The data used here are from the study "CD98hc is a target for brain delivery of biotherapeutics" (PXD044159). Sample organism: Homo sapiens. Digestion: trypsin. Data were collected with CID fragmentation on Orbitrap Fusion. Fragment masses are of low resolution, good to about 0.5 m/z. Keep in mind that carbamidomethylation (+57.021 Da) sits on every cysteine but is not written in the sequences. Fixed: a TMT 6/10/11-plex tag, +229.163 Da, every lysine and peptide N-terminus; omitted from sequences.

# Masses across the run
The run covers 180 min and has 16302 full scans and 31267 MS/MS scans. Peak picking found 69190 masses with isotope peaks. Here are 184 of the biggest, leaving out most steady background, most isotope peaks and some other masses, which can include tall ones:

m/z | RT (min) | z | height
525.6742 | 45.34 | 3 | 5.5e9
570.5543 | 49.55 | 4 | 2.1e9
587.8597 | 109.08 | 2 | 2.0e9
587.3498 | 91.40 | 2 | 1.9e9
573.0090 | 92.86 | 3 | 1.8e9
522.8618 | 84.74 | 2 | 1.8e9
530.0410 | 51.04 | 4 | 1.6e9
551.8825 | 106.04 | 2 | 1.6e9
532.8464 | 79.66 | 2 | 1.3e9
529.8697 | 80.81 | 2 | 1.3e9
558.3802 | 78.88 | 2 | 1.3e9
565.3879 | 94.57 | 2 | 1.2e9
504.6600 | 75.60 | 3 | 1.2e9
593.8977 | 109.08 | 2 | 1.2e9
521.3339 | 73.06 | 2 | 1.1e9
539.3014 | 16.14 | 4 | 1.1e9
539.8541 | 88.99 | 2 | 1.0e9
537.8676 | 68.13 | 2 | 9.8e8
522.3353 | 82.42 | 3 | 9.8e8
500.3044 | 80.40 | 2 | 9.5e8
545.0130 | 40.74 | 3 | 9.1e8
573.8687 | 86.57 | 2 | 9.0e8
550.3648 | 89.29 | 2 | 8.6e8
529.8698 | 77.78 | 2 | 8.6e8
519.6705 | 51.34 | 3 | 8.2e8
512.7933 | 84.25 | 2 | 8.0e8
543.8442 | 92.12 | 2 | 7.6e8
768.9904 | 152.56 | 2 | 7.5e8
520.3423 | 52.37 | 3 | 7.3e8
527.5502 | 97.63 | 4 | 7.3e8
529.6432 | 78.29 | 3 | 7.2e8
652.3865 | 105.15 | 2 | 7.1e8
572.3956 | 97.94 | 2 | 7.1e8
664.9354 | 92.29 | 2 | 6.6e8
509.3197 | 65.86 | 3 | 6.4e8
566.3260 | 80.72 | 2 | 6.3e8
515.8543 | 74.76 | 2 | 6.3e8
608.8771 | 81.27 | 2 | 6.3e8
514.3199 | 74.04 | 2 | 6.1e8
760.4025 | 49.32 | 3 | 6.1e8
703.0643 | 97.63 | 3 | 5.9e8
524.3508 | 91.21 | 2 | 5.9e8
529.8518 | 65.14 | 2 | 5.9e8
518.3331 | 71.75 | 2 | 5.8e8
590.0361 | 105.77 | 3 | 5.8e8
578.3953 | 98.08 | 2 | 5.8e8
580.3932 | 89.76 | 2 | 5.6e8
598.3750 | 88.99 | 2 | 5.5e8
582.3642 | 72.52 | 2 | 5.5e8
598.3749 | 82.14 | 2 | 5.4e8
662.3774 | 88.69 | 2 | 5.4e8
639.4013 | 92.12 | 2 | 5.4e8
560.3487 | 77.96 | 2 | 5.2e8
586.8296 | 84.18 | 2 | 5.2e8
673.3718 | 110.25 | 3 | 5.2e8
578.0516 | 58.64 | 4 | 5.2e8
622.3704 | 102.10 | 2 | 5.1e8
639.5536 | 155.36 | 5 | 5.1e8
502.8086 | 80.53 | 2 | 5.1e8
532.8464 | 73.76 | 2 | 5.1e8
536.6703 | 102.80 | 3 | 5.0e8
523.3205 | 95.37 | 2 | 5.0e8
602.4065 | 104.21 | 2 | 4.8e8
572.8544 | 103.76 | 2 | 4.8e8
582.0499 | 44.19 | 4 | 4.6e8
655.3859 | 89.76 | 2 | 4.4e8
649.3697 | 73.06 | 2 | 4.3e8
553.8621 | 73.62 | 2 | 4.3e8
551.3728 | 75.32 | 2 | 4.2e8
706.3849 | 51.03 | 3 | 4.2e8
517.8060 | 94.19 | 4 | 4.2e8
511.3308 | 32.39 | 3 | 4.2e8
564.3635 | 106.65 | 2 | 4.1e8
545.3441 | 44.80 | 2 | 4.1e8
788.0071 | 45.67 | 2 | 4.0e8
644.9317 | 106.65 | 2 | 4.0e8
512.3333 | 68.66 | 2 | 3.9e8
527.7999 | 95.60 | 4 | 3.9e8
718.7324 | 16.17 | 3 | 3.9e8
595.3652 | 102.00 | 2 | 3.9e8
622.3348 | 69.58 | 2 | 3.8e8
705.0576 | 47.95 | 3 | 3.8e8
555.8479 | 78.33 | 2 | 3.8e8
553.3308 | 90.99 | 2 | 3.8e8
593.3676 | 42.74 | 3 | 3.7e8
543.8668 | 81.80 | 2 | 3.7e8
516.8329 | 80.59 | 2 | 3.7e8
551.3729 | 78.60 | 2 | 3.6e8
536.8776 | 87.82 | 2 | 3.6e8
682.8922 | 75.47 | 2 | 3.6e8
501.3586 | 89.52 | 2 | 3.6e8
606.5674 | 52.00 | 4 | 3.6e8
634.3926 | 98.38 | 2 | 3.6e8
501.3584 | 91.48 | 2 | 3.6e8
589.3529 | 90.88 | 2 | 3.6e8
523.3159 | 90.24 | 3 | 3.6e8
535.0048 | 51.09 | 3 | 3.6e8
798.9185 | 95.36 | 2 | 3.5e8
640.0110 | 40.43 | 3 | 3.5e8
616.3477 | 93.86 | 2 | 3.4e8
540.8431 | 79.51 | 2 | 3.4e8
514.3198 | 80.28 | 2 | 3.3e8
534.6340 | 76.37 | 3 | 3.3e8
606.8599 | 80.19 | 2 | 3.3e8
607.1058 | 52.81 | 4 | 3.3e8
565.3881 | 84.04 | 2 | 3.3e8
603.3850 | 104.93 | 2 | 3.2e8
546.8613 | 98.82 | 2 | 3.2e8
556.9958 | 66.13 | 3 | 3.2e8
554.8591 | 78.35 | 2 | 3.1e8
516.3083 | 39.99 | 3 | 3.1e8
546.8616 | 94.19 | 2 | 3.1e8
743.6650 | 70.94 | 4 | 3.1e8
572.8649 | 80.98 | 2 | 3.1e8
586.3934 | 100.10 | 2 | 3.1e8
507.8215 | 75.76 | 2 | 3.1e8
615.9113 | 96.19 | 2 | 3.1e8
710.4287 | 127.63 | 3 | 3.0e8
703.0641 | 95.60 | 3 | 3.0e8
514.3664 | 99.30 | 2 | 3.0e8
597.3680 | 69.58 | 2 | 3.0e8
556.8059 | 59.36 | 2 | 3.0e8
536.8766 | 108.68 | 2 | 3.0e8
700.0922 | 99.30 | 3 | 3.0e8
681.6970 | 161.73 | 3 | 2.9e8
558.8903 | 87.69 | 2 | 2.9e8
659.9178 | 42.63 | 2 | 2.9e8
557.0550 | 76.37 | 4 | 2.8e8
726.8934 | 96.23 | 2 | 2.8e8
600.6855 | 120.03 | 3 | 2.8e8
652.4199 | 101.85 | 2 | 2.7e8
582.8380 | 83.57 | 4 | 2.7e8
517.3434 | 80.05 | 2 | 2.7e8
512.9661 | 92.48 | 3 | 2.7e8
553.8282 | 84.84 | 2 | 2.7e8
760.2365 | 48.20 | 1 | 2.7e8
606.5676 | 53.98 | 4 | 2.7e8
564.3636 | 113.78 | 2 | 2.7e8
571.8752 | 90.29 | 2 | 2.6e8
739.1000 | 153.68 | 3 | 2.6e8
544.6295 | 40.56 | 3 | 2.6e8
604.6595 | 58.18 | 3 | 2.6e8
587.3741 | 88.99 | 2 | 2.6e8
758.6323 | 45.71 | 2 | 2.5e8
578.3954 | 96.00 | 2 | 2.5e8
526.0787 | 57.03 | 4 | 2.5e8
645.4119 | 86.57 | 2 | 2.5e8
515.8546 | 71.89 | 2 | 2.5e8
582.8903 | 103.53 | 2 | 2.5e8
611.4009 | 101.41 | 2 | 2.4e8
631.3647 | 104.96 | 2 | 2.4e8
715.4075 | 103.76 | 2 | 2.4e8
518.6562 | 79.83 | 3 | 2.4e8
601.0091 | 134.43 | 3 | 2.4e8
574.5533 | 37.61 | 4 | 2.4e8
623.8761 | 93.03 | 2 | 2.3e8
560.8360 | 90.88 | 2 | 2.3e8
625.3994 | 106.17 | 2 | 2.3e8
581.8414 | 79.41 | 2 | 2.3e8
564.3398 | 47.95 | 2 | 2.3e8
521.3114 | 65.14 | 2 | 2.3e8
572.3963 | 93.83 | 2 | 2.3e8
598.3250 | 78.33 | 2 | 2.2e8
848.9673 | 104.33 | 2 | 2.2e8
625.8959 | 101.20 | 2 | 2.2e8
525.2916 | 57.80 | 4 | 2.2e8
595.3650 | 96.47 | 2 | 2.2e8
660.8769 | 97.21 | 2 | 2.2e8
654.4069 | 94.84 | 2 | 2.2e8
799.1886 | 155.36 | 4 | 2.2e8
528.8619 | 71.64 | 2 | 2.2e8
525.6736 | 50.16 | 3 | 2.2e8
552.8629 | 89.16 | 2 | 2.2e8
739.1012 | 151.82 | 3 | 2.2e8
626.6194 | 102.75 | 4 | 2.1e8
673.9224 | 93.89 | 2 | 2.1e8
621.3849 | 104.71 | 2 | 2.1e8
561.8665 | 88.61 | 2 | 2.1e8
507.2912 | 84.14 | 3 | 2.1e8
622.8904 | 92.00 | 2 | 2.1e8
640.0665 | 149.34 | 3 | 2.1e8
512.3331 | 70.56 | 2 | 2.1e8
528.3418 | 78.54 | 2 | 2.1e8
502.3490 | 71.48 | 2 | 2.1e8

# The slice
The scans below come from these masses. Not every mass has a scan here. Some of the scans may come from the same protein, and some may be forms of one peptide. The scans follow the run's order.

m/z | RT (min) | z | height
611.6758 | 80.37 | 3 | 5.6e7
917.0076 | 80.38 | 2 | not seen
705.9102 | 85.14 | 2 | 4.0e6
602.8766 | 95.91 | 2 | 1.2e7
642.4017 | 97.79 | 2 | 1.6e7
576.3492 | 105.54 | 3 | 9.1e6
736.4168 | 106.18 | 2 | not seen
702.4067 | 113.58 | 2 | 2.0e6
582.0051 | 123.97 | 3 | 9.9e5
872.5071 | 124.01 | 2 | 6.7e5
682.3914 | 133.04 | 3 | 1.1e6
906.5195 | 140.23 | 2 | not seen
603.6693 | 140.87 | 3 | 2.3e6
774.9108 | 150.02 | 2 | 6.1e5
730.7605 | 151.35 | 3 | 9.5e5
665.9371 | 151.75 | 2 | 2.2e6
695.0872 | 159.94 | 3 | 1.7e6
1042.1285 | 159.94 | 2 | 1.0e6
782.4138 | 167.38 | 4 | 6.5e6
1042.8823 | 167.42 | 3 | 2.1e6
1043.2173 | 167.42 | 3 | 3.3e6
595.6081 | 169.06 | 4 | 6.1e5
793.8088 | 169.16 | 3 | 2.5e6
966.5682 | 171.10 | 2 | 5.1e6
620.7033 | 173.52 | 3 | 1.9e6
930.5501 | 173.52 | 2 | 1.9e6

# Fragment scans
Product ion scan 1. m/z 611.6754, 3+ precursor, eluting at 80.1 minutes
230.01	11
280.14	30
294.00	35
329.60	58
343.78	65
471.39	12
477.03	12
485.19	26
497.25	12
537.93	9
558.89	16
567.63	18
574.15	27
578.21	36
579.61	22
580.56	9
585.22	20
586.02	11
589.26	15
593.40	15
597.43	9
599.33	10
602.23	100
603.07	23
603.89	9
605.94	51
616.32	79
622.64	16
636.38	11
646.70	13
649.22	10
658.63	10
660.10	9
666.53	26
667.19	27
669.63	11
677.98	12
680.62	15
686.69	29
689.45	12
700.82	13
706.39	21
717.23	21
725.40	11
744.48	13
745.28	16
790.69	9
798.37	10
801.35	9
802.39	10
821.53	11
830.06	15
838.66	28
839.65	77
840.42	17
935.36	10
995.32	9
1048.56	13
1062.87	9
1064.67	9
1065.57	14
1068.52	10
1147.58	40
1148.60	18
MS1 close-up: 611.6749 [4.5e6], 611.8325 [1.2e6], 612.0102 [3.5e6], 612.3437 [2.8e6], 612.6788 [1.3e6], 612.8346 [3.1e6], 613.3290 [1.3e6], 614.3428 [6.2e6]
Peptide matches:
  KVPWFDQQNGR, probability 99%
Ion assignments: y5 602.23, y6 717.23, y9 1147.58, y9(2+) 574.15, b2 686.69, b2(2+) 343.78, b5(2+) 558.89, b6(2+) 616.32, b7(2+) 680.62, b8(2+) 744.48, b9(2+) 801.35, b10(2+) 830.06, prec-18(3+) 605.94, y5 M+1 603.07, y9 M+1 1148.60

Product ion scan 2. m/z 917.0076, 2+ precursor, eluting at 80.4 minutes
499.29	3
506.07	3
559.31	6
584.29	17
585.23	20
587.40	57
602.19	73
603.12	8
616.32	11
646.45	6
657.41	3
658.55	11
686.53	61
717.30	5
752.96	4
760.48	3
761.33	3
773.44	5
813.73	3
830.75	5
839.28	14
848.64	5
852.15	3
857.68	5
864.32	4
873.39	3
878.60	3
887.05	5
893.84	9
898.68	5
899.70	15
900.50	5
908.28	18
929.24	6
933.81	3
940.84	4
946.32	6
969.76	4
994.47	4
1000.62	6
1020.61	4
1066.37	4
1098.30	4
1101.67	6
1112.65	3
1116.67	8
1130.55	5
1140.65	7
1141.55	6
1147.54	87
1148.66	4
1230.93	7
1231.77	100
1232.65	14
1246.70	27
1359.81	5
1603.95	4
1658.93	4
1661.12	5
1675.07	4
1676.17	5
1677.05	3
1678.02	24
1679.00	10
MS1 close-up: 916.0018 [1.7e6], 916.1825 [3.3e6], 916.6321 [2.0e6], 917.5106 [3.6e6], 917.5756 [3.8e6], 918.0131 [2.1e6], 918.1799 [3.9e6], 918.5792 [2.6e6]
The same neutral mass as scan 1, at another charge and at about the same time. Shared peaks include that scan's b2, b6(2+), y5, y6 and y9.
Peptide matches:
  KVPWFDQQNGR, probability 99%
Ion assignments: y5 602.19, y6 717.30, y7 864.32, y9 1147.54, y10 1246.70, b1 587.40, b2 686.53, b4 969.76, b5 1116.67, b6 1231.77, b6(2+) 616.32, b7 1359.81, b10 1658.93, y5-18 584.29, y5-17 585.23, y9-17 1130.55, a2 658.55, prec-18(2+) 908.28, y5 M+1 603.12, y9 M+1 1148.66, b6 M+1 1232.65

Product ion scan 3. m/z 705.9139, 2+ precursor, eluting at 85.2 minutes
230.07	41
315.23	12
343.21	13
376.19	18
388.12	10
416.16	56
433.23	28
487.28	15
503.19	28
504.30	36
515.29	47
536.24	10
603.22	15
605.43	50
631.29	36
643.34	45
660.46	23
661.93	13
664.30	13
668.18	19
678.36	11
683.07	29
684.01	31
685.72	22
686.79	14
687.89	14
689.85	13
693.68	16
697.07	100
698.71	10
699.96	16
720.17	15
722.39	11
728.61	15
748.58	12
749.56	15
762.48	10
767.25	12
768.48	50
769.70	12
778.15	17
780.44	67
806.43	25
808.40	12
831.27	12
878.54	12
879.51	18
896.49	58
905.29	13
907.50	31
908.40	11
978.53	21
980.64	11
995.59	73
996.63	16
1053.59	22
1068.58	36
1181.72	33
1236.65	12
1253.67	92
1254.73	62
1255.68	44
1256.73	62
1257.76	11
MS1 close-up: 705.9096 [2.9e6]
Peptide matches:
  WVQYTAGK, probability 90%
Ion assignments: y1 376.19, y2 433.23, y3 504.30, y4 605.43, y5 768.48, y6 896.49, y7 995.59, b1 416.16, b2 515.29, b3 643.34, b4 806.43, b5 907.50, b6 978.53, a2 or y3-17 487.28, a5 or y6-17 879.51, prec-18(2+) 697.07, b5 M+1 908.40, y7 M+1 996.63

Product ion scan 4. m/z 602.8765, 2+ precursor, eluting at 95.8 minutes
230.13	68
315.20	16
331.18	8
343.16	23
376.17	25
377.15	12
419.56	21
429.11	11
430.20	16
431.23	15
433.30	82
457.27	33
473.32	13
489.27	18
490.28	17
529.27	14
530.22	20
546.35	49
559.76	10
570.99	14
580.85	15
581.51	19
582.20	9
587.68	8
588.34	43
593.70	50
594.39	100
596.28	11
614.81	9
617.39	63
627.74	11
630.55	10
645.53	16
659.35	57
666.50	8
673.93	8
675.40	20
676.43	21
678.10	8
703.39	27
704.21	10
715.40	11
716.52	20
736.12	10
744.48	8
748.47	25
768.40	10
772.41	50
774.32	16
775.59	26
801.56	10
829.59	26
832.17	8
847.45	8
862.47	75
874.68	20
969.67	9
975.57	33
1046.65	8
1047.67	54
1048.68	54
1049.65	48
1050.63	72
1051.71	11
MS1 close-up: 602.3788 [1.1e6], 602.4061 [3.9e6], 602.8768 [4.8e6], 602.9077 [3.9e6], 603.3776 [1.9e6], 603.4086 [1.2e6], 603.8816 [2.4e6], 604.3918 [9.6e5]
Peptide matches:
  LNMAIGK, probability 99%
Ion assignments: y1 376.17, y2 433.30, y3 546.35, y4 617.39, y5 748.47, y6 862.47, b1 343.16, b2 457.27, b3 588.34, b4 659.35, b5 772.41, b6 829.59, a1 315.20, a5 744.48, prec-18(2+) 593.70

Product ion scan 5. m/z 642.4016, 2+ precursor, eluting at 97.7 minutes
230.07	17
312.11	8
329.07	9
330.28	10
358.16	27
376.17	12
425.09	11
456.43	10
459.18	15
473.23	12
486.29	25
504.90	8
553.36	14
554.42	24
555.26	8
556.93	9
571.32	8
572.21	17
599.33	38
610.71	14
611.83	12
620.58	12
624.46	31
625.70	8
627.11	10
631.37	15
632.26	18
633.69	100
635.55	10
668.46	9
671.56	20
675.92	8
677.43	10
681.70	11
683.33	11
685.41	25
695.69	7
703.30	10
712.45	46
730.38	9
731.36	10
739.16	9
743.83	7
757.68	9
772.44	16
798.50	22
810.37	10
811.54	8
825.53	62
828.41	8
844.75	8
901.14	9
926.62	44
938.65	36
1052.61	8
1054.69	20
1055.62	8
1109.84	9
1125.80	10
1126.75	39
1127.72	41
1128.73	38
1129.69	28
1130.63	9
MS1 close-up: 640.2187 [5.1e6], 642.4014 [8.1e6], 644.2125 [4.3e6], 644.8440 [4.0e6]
Peptide matches:
  QQLLLLNGR, probability 99%
Ion assignments: y4 459.18, y4(2+) 230.07, y5 572.21, y6 685.41, y7 798.50, y8 926.62, b1 358.16, b2 486.29, b3 599.33, b4 712.45, b5 825.53, b6 938.65, b7 1052.61, a1 330.28, a3 571.32, prec-18(2+) 633.69

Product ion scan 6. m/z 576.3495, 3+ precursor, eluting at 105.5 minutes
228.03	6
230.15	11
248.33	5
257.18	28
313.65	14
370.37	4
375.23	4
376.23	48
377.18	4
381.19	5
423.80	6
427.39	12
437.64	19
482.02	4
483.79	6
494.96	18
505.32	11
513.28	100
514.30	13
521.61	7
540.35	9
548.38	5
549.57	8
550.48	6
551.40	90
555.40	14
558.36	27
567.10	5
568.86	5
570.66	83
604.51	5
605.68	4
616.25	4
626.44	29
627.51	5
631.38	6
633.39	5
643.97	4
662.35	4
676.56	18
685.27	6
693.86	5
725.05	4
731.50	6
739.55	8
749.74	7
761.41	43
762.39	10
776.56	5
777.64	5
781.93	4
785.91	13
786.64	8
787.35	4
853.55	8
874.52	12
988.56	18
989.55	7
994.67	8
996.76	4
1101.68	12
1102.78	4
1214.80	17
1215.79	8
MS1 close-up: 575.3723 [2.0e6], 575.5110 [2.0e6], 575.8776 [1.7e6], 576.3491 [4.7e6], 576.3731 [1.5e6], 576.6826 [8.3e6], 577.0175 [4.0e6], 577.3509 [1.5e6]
Peptide matches:
  QFAGQINLLHK, probability 99%
Ion assignments: y1 376.23, y2 513.28, y2(2+) 257.18, y3 626.44, y3(2+) 313.65, y4 739.55, y4(2+) 370.37, y5 853.55, y5(2+) 427.39, y6(2+) 483.79, b2 505.32, b4 633.39, b5 761.41, b5(2+) 381.19, b6 874.52, b6(2+) 437.64, b7 988.56, b7(2+) 494.96, b8 1101.68, b8(2+) 551.40, b9 1214.80, b10(2+) 676.56, b3-18 558.36, b4-17 616.25, prec-18(3+) 570.66, y1 M+1 377.18, y2 M+1 514.30, y3 M+1 627.51, b5 M+1 762.39, b7 M+1 989.55, b8 M+1 1102.78, b9 M+1 1215.79

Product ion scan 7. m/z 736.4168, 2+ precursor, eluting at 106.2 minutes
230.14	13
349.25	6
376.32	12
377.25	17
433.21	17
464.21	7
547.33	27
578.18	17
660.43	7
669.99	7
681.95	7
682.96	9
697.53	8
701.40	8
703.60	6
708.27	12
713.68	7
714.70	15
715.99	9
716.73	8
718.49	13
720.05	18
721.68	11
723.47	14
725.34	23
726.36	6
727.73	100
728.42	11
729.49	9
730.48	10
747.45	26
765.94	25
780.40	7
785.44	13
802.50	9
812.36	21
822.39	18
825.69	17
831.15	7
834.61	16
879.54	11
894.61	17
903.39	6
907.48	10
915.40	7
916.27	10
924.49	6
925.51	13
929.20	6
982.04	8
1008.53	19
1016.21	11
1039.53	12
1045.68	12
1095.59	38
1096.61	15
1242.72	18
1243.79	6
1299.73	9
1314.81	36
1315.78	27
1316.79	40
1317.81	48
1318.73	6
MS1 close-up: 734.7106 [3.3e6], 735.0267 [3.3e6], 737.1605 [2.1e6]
Peptide matches:
  FSNFSINGK, probability 99%
Ion assignments: y1 376.32, y2 433.21, y3 547.33, y4 660.43, y5 747.45, y6 894.61, y7 1008.53, y8 1095.59, b1 377.25, b2 464.21, b3 578.18, b4 725.34, b5 812.36, b6 925.51, b7 1039.53, b4-17 708.27, b6-18 907.48, a1 349.25, prec-18(2+) 727.73, b4 M+1 726.36

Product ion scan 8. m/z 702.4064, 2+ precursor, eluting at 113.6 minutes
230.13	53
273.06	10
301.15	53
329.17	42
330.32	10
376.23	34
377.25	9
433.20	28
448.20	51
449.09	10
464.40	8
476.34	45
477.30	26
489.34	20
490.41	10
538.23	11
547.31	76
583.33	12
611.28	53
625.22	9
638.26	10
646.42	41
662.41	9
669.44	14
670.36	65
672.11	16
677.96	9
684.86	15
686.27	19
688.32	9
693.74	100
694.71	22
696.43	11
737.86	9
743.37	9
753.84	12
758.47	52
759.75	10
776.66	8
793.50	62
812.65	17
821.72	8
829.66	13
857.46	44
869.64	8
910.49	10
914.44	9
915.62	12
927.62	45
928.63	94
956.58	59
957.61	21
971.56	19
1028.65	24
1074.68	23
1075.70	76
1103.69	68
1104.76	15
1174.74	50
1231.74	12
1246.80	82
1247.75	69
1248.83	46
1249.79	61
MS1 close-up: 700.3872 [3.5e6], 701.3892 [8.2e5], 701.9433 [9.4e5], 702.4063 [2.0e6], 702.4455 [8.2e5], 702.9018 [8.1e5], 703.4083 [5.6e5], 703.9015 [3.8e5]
Peptide matches:
  AFYFVNGK, probability 99%
Ion assignments: y1 376.23, y2 433.20, y3 547.31, y4 646.42, y5 793.50, y6 956.58, y7 1103.69, b1 301.15, b2 448.20, b3 611.28, b4 758.47, b5 857.46, b6 971.56, b7 1028.65, a3 583.33, prec-18(2+) 693.74, y1 M+1 377.25, b2 M+1 449.09, y6 M+1 957.61, y7 M+1 1104.76

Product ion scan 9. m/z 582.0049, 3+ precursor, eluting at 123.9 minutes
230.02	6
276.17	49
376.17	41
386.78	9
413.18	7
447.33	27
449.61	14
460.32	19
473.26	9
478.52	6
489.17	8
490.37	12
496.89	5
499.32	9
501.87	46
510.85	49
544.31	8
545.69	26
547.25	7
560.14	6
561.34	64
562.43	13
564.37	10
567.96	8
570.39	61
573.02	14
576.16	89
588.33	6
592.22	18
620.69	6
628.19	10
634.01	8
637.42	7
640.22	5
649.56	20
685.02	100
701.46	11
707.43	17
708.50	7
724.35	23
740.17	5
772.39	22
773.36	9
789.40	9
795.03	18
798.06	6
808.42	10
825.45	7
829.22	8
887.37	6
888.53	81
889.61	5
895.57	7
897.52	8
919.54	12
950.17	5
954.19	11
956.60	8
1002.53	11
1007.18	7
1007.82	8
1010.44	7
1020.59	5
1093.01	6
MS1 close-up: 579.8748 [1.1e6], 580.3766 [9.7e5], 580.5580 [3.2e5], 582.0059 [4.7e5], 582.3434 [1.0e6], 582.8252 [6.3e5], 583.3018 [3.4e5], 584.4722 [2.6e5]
Peptide matches:
  LASSIAFTYNAK, probability 99%
Ion assignments: y1 376.17, y2 447.33, y3 561.34, y4 724.35, y5 825.45, y5(2+) 413.18, b4 588.33, b5 701.46, b6 772.39, b6(2+) 386.78, b7 919.54, b7(2+) 460.32, b8 1020.59, b8(2+) 510.85, b9(2+) 592.22, b10(2+) 649.56, b11(2+) 685.02, y3-17 544.31, y4-17 707.43, y5-17 808.42, b8-18 1002.53, b8-18(2+) 501.87, a3 473.26, prec-18(3+) 576.16, y3 M+1 562.43, y4-17 M+1 708.50, b6 M+1 773.36

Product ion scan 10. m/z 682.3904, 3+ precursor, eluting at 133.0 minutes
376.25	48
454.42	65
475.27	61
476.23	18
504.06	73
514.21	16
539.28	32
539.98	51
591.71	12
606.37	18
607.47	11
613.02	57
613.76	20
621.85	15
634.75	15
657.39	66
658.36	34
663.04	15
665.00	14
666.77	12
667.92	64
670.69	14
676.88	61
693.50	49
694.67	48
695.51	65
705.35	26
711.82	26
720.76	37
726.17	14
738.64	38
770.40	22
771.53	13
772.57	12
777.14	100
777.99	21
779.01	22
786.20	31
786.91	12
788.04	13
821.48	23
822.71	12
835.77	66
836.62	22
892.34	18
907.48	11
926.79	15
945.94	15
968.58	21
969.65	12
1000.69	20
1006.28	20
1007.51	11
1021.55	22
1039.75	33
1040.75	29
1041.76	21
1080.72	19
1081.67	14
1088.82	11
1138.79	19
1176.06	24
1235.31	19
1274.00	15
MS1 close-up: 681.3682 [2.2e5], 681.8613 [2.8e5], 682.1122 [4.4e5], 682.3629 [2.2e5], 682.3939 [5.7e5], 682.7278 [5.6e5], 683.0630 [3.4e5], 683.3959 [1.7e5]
Peptide matches:
  QIADIHVAFQSMVK, probability 99%
Ion assignments: y1 376.25, y2 475.27, y3 606.37, y4 693.50, y5 821.48, y6 968.58, y7 1039.75, y8 1138.79, y12(2+) 788.04, b4 657.39, b5 770.40, b6 907.48, b6(2+) 454.42, b7(2+) 504.06, b8(2+) 539.28, b9(2+) 613.02, b11(2+) 720.76, b12(2+) 786.20, b13(2+) 835.77, b10-18(2+) 667.92, b12-18(2+) 777.14, y2 M+1 476.23, b4 M+1 658.36, b5 M+1 771.53, y6 M+1 969.65

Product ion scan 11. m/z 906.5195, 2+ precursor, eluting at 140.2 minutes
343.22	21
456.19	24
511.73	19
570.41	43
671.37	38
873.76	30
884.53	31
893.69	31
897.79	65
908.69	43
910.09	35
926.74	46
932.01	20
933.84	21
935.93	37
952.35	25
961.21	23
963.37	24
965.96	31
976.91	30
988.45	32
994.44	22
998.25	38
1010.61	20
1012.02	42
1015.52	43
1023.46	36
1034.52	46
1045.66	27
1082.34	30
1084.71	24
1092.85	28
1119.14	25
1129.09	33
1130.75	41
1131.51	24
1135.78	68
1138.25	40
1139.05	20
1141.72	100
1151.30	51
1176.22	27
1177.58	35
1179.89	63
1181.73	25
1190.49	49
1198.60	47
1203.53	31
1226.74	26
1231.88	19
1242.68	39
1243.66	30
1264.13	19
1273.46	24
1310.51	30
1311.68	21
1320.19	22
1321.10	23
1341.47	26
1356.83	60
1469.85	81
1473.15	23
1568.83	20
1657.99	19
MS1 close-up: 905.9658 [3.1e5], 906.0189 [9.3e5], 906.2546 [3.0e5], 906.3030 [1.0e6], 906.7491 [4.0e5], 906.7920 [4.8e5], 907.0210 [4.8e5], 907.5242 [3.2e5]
Peptide matches:
  ILNTPNCALQIVAR, probability 90%
Ion assignments: y10 1141.72, y11 1242.68, y12 1356.83, y13 1469.85, b1 343.22, b3 570.41, b4 671.37, b9 1226.74, prec-18(2+) 897.79, y11 M+1 1243.66

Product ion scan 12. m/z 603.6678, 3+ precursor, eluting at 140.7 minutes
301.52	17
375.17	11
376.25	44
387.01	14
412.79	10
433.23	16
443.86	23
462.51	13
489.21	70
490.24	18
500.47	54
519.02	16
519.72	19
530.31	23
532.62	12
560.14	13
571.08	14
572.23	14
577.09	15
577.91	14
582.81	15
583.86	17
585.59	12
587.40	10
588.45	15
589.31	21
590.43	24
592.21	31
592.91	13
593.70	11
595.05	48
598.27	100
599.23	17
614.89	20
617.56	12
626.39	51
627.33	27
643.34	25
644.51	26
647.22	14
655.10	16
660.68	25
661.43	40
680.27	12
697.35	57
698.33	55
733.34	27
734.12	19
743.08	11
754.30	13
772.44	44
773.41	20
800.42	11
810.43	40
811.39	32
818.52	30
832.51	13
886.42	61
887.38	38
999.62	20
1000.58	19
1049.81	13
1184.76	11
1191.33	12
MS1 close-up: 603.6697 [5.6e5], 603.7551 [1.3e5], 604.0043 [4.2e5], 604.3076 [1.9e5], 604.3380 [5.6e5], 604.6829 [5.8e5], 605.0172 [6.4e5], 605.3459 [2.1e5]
Peptide matches:
  QTALENLLAHWQR, probability 99%
Ion assignments: y3 489.21, y4 626.39, y5 697.35, y6 810.43, y7(2+) 462.51, b3 530.31, b4 643.34, b5 772.44, b6 886.42, b6(2+) 443.86, b7 999.62, b7(2+) 500.47, b9(2+) 592.21, y3 M+1 490.24, y4 M+1 627.33, b5 M+1 773.41, b6 M+1 887.38

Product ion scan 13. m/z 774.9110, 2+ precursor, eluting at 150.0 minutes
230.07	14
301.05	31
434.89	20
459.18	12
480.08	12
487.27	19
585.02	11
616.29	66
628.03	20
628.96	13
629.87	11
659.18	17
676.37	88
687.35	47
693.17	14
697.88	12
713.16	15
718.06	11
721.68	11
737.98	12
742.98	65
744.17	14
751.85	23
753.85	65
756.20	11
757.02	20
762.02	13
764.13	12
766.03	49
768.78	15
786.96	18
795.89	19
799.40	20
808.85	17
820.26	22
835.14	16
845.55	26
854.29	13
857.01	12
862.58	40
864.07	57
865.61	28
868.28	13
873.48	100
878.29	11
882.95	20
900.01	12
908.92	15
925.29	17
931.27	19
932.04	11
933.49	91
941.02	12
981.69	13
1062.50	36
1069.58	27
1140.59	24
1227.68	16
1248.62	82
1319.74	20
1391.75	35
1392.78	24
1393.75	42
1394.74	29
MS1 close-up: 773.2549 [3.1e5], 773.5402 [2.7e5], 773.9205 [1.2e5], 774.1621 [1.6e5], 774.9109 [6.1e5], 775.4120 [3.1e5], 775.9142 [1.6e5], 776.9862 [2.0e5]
Peptide matches:
  AWEAWPVASFR, probability 99%
Ion assignments: y6 676.37, y7 862.58, y8 933.49, y9 1062.50, y10 1248.62, b1 301.05, b2 487.27, b3 616.29, b4 687.35, b5 873.48, b7 1069.58, b8 1140.59, b9 1227.68, prec-18(2+) 766.03

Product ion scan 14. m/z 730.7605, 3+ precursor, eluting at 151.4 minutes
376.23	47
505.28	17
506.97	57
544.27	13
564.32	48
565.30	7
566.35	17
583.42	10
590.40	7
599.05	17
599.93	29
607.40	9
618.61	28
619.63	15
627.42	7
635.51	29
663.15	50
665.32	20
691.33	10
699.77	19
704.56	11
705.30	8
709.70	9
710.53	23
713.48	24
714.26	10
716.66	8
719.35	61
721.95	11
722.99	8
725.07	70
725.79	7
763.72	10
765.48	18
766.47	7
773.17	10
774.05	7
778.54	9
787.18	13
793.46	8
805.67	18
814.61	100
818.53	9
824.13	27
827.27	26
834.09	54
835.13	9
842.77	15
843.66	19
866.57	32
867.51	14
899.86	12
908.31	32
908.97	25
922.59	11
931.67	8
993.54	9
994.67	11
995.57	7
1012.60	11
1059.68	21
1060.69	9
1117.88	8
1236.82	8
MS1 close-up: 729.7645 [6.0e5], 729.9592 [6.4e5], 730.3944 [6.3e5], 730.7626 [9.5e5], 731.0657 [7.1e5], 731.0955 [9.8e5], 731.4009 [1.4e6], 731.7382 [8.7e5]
Peptide matches:
  LQSFLLQHQTFLEK, probability 99%
Ion assignments: y1 376.23, y2 505.28, y4 765.48, y5 866.57, y6 994.67, y7(2+) 566.35, b5 818.53, b6 931.67, b7 1059.68, b8(2+) 599.05, b9(2+) 663.15, b10(2+) 713.48, b11(2+) 787.18, b12(2+) 843.66, b13(2+) 908.31, b10-18(2+) 704.56, prec-18(3+) 725.07, y4 M+1 766.47, y5 M+1 867.51, y6 M+1 995.57, b7 M+1 1060.69

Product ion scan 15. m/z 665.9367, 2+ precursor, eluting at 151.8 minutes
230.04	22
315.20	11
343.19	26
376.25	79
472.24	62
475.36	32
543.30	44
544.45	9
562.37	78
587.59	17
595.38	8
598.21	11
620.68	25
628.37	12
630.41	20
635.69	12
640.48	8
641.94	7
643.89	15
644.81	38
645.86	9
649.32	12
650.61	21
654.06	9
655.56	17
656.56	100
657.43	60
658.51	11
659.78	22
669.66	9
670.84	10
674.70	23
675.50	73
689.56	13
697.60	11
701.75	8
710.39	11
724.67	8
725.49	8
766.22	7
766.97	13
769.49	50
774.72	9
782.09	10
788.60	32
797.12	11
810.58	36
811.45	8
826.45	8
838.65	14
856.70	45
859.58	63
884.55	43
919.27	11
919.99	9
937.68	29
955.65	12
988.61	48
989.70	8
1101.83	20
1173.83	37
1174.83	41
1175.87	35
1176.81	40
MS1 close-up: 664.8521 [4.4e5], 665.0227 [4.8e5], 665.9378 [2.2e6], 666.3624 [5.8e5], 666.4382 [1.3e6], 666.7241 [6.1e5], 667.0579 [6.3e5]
Peptide matches:
  LEALLSVK, probability 99%
Ion assignments: y1 376.25, y2 475.36, y3 562.37, y4 675.50, y5 788.60, y6 859.58, y7 988.61, b1 343.19, b2 472.24, b3 543.30, b5 769.49, b7 955.65, b7-18 937.68, a1 315.20, a4 628.37, b3 M+1 544.45, y7 M+1 989.70

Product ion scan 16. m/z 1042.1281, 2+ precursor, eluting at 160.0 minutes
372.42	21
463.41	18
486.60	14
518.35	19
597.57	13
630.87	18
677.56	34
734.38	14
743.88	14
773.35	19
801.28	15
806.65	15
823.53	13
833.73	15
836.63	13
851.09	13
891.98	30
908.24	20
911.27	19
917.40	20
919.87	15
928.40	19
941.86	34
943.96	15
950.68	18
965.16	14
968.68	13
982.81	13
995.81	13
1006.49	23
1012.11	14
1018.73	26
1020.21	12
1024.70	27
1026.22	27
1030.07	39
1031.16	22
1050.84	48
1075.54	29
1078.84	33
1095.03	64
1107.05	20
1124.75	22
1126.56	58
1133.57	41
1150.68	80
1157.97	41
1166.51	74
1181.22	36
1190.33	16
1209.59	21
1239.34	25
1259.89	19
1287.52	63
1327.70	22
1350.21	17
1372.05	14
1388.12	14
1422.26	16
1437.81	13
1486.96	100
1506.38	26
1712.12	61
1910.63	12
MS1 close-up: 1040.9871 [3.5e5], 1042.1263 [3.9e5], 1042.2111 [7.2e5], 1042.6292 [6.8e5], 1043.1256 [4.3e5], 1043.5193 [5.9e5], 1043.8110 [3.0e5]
Peptide matches:
  AAPQPLNLVSSVTLSK, probability 90%
Ion assignments: y2 463.41, y4 677.56, y7 950.68, y12 1486.96, y14 1712.12, b2 372.42, b4 597.57, b9 1133.57, y10-17 1259.89

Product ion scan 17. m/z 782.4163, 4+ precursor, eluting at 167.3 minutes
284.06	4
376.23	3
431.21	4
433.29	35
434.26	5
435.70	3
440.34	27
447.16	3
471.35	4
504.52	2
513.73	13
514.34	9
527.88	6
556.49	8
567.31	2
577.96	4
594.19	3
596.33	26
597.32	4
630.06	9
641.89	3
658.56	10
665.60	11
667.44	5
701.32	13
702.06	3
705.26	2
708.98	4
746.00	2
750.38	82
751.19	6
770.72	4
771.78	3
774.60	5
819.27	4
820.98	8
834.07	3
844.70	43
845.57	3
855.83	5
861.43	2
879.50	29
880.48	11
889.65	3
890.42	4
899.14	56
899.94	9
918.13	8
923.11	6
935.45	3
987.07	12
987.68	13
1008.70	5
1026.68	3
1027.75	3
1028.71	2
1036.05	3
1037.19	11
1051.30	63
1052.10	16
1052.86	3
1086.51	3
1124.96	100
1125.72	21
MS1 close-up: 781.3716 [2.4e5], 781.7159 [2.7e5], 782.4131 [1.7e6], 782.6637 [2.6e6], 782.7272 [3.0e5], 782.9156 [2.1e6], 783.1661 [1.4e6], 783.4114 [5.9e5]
Peptide matches:
  LGALSGAAALGFASYGAHGAQFPDAYGK, probability 99%
Ion assignments: y1 376.23, y2 433.29, y3 596.33, y4 667.44, y6 879.50, y6(2+) 440.34, y7(2+) 513.73, y15(2+) 899.14, y18(2+) 1037.19, b3 471.35, b12(2+) 630.06, b13(2+) 665.60, b14(2+) 708.98, b20(2+) 987.07, b21(2+) 1051.30, b22(2+) 1124.96, y6-18 861.43, y2 M+1 434.26, y3 M+1 597.32, y6 M+1 880.48

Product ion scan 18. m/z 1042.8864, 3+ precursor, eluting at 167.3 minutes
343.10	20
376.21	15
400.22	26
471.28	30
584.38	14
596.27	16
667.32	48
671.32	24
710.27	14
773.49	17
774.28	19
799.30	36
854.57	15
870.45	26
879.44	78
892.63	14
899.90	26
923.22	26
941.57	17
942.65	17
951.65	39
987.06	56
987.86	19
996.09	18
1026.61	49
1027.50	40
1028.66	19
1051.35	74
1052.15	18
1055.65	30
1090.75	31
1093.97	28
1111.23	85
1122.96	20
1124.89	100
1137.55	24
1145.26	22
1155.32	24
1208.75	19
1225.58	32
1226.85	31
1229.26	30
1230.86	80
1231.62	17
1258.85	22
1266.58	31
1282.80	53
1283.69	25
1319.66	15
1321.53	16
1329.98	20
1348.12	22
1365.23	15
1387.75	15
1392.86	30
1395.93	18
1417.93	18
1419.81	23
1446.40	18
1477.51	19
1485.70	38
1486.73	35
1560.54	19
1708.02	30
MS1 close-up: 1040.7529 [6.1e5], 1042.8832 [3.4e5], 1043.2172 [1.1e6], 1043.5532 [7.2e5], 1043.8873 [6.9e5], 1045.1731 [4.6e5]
The same neutral mass as scan 17, in a different charge state and at about the same time. The peaks in common include that scan's b3, b20(2+), b21(2+), b22(2+), y1, y3, y4 and y6.
Peptide matches:
  LGALSGAAALGFASYGAHGAQFPDAYGK, probability 99%
Ion assignments: y1 376.21, y3 596.27, y4 667.32, y6 879.44, y7 1026.61, y9 1225.58, y10 1282.80, y11 1419.81, y13(2+) 774.28, y15(2+) 899.90, y19(2+) 1093.97, y27(2+) 1392.86, b1 343.10, b2 400.22, b3 471.28, b4 584.38, b5 671.32, b7 799.30, b8 870.45, b9 941.57, b12 1258.85, b17 1708.02, b17(2+) 854.57, b18(2+) 923.22, b19(2+) 951.65, b20(2+) 987.06, b21(2+) 1051.35, b22(2+) 1124.89, b24(2+) 1230.86, b25(2+) 1266.58, b26(2+) 1348.12, y8-17 1137.55, y25-18(2+) 1319.66, y11(2+) or b6-18 710.27, y7 M+1 1027.50, y10 M+1 1283.69

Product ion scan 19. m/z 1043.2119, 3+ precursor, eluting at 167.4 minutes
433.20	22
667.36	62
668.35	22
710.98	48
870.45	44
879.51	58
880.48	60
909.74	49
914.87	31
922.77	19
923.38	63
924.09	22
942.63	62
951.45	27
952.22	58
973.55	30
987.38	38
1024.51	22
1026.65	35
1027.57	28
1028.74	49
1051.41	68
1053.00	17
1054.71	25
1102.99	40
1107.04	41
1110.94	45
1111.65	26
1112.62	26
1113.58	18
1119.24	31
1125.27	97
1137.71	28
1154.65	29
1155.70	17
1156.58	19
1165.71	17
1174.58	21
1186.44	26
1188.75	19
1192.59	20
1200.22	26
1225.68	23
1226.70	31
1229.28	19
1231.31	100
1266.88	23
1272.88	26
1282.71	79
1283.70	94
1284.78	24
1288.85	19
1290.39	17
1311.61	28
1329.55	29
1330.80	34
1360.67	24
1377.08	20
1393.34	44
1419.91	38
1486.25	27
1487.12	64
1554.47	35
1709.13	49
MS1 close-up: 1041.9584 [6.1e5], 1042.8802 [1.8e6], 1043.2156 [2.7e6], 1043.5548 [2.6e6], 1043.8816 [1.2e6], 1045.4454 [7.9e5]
Peptide matches:
  LGALSGAAALGFASYGAHGAQ[Deamidated]FPDAYGK, probability 45%
Ion assignments: y2 433.20, y4 667.36, y6 879.51, y7 1026.65, y9 1226.70, y10 1283.70, y11(2+) 710.98, y23(2+) 1229.28, y24(2+) 1272.88, y27(2+) 1393.34, b8 870.45, b10 1054.71, b11 1111.65, b19(2+) 951.45, b20(2+) 987.38, b21(2+) 1051.41, b22(2+) 1125.27, b24(2+) 1231.31, b25(2+) 1266.88, b27(2+) 1377.08, y8-18 1137.71, y25(2+) or b13 1329.55, y4 M+1 668.35, y7 M+1 1027.57, y10 M+1 1284.78

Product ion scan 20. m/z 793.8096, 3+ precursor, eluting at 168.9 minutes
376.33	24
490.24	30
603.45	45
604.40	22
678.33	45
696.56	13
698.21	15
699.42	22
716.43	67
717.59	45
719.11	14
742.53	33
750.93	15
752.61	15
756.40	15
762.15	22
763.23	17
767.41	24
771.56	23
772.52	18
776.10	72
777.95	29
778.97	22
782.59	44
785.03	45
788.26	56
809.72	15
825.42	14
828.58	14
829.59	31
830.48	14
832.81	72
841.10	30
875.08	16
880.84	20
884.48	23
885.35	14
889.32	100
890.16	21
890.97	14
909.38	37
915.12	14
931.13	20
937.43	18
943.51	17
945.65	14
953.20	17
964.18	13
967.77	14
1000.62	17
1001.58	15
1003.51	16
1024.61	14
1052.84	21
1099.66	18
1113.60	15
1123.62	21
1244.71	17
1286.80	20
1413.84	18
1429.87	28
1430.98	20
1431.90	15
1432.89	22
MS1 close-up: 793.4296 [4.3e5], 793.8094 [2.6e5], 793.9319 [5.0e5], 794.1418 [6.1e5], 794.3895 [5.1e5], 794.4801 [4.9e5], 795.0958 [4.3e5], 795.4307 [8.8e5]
Peptide matches:
  QLVEPFGVISNHLILNK, probability 99%
Ion assignments: y1 376.33, y2 490.24, y3 603.45, y4 716.43, y5 829.59, y11(2+) 719.11, y13(2+) 841.10, b4 699.42, b6 943.51, b7 1000.62, b8 1099.66, b11 1413.84, b12(2+) 776.10, b13(2+) 832.81, b14(2+) 889.32, b15(2+) 945.65, y3 M+1 604.40, y5 M+1 830.48

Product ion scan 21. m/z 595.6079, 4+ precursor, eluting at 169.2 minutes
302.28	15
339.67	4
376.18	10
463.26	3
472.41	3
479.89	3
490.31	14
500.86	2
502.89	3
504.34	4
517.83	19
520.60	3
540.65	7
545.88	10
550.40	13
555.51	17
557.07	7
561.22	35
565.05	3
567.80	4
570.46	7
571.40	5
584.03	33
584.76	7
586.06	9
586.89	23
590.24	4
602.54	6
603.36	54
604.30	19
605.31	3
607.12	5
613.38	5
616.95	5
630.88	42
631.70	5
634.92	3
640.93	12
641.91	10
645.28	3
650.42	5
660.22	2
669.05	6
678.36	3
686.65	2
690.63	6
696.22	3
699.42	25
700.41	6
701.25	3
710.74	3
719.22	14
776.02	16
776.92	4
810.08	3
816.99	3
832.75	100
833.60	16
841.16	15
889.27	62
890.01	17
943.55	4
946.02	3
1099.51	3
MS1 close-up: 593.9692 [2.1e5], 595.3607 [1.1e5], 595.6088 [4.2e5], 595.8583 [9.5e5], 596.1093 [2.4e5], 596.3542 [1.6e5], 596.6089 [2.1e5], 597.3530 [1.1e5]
Same neutral mass as scan 20, at another charge and at about the same time. The peaks in common include that scan's b12(2+), b13(2+), b14(2+), y1, y2, y3, y11(2+) and y13(2+).
Peptide matches:
  QLVEPFGVISNHLILNK, probability 99%
Ion assignments: y1 376.18, y2 490.31, y3 603.36, y3(2+) 302.28, y8(2+) 584.03, y9(2+) 640.93, y10(2+) 690.63, y11(2+) 719.22, y13(2+) 841.16, y13(3+) 561.22, b3 570.46, b4 699.42, b6 943.55, b8 1099.51, b8(2+) 550.40, b10(2+) 650.42, b12(2+) 776.02, b13(2+) 832.75, b14(2+) 889.27, y3 M+1 604.30, b4 M+1 700.41

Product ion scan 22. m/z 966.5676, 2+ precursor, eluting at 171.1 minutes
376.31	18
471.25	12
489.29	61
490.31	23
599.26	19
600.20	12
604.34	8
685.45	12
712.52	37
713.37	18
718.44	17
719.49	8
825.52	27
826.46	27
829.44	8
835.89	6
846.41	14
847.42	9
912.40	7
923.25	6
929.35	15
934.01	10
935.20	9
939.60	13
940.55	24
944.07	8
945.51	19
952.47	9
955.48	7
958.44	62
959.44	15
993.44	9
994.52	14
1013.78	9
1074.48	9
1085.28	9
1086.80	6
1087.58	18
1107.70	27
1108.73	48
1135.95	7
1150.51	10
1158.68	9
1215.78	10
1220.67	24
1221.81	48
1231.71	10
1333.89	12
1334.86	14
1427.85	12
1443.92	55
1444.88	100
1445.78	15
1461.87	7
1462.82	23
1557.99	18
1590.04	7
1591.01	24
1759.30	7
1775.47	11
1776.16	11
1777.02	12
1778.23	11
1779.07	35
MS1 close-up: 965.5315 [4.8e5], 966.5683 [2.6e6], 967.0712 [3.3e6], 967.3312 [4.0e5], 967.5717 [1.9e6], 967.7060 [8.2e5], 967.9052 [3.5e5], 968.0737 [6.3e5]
Peptide matches:
  LQQILNFQNDLK, probability 99%
Ion assignments: y1 376.31, y2 489.29, y3 604.34, y4 718.44, y5 846.41, y6 993.44, y7 1107.70, y8 1220.67, y9 1333.89, y10 1461.87, y11 1590.04, b2 471.25, b3 599.26, b4 712.52, b5 825.52, b6 939.60, b7 1086.80, b10 1443.92, y5-17 829.44, y10-17 1444.88, prec-17(2+) 958.44, y2 M+1 490.31, b4 M+1 713.37, y4 M+1 719.49, y5 M+1 847.42, y10-17 M+1 1445.78

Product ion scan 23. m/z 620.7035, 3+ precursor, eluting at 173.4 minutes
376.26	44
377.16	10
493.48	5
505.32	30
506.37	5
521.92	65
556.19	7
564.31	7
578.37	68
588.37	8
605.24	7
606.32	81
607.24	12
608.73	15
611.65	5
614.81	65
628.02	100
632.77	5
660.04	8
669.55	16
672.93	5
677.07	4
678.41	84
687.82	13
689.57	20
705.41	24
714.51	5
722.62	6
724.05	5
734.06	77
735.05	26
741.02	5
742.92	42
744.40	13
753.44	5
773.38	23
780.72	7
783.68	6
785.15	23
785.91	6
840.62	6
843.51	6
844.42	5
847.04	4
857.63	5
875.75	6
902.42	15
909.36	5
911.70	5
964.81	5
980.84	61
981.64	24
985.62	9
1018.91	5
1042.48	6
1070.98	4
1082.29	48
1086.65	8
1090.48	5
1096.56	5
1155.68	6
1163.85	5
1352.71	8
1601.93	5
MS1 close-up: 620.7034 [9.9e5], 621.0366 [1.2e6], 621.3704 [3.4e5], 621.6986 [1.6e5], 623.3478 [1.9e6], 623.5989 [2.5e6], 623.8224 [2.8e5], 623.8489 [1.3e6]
Peptide matches:
  SWQILQGLVTEK, probability 99%
Ion assignments: y1 376.26, y2 505.32, y3 606.32, y4 705.41, b4 744.40, b7 1042.48, b7(2+) 521.92, b8 1155.68, b8(2+) 578.37, b9(2+) 628.02, b10(2+) 678.41, b11(2+) 742.92, y3-18 588.37, b10-18(2+) 669.55, b11-18(2+) 734.06, b6 or y7-18 985.62, prec-18(3+) 614.81, y1 M+1 377.16, y2 M+1 506.37, y3 M+1 607.24

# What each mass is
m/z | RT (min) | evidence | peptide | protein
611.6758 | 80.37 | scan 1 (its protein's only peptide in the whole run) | KVPWFDQQNGR | H1-10 (rests on one peptide)
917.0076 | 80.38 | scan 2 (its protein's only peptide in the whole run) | KVPWFDQQNGR | H1-10 (rests on one peptide)
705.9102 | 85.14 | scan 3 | WVQYTAGK | SYNE1
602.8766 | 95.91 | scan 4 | LNMAIGK | SYNE1
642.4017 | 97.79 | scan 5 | QQLLLLNGR | SYNE1
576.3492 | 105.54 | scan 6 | QFAGQINLLHK | STARD8
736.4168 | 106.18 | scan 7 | FSNFSINGK | NBEA
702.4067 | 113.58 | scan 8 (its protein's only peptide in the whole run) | AFYFVNGK | LIMD1 (rests on one peptide)
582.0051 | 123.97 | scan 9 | LASSIAFTYNAK | NBEA
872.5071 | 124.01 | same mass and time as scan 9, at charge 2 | LASSIAFTYNAK | NBEA
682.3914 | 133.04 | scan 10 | QIADIHVAFQSMVK | SYNE1
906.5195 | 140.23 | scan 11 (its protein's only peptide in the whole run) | ILNTPNCALQIVAR | CXCL12 (rests on one peptide)
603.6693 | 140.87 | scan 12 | QTALENLLAHWQR | SYNE1
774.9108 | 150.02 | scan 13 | AWEAWPVASFR | STARD8
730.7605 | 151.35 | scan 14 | LQSFLLQHQTFLEK | SYNE1
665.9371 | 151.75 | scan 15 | LEALLSVK | SYNE1
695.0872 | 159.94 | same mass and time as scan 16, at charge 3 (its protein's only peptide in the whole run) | AAPQPLNLVSSVTLSK | FOXP1 (rests on one peptide)
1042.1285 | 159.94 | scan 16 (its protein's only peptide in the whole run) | AAPQPLNLVSSVTLSK | FOXP1 (rests on one peptide)
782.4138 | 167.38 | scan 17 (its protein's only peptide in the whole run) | LGALSGAAALGFASYGAHGAQFPDAYGK | TMEM256 (rests on one peptide)
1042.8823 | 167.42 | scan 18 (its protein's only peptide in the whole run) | LGALSGAAALGFASYGAHGAQFPDAYGK | TMEM256 (rests on one peptide)
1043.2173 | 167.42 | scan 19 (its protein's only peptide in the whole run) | LGALSGAAALGFASYGAHGAQ[Deamidated]FPDAYGK (only a guess) | TMEM256, if the peptide is right (rests on one peptide)
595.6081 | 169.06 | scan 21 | QLVEPFGVISNHLILNK | MATR3
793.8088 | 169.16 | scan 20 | QLVEPFGVISNHLILNK | MATR3
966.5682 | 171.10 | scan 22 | LQQILNFQNDLK | SYNE1
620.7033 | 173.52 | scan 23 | SWQILQGLVTEK | SYNE1
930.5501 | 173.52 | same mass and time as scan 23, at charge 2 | SWQILQGLVTEK | SYNE1

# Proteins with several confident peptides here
- Scans 3, 4, 5, 10, 12, 14, 15, 22 and 23: 9 peptides of Nesprin-1 (SYNE1, Q8NF91). These scans cover residues 187-194, 681-689, 900-913, 1647-1659, 2681-2687, 3323-3330, 6483-6494, 7002-7013 and 7451-7464 of its 8797 residues.
- Scans 6 and 13: 2 peptides of StAR-related lipid transfer protein 8 (STARD8, Q92502). These scans cover residues 197-207 and 517-527 of its 1023 residues.
- Scans 7 and 9: 2 peptides of Neurobeachin (NBEA, Q8NFP9). These scans cover residues 439-450 and 2846-2854 of its 2946 residues.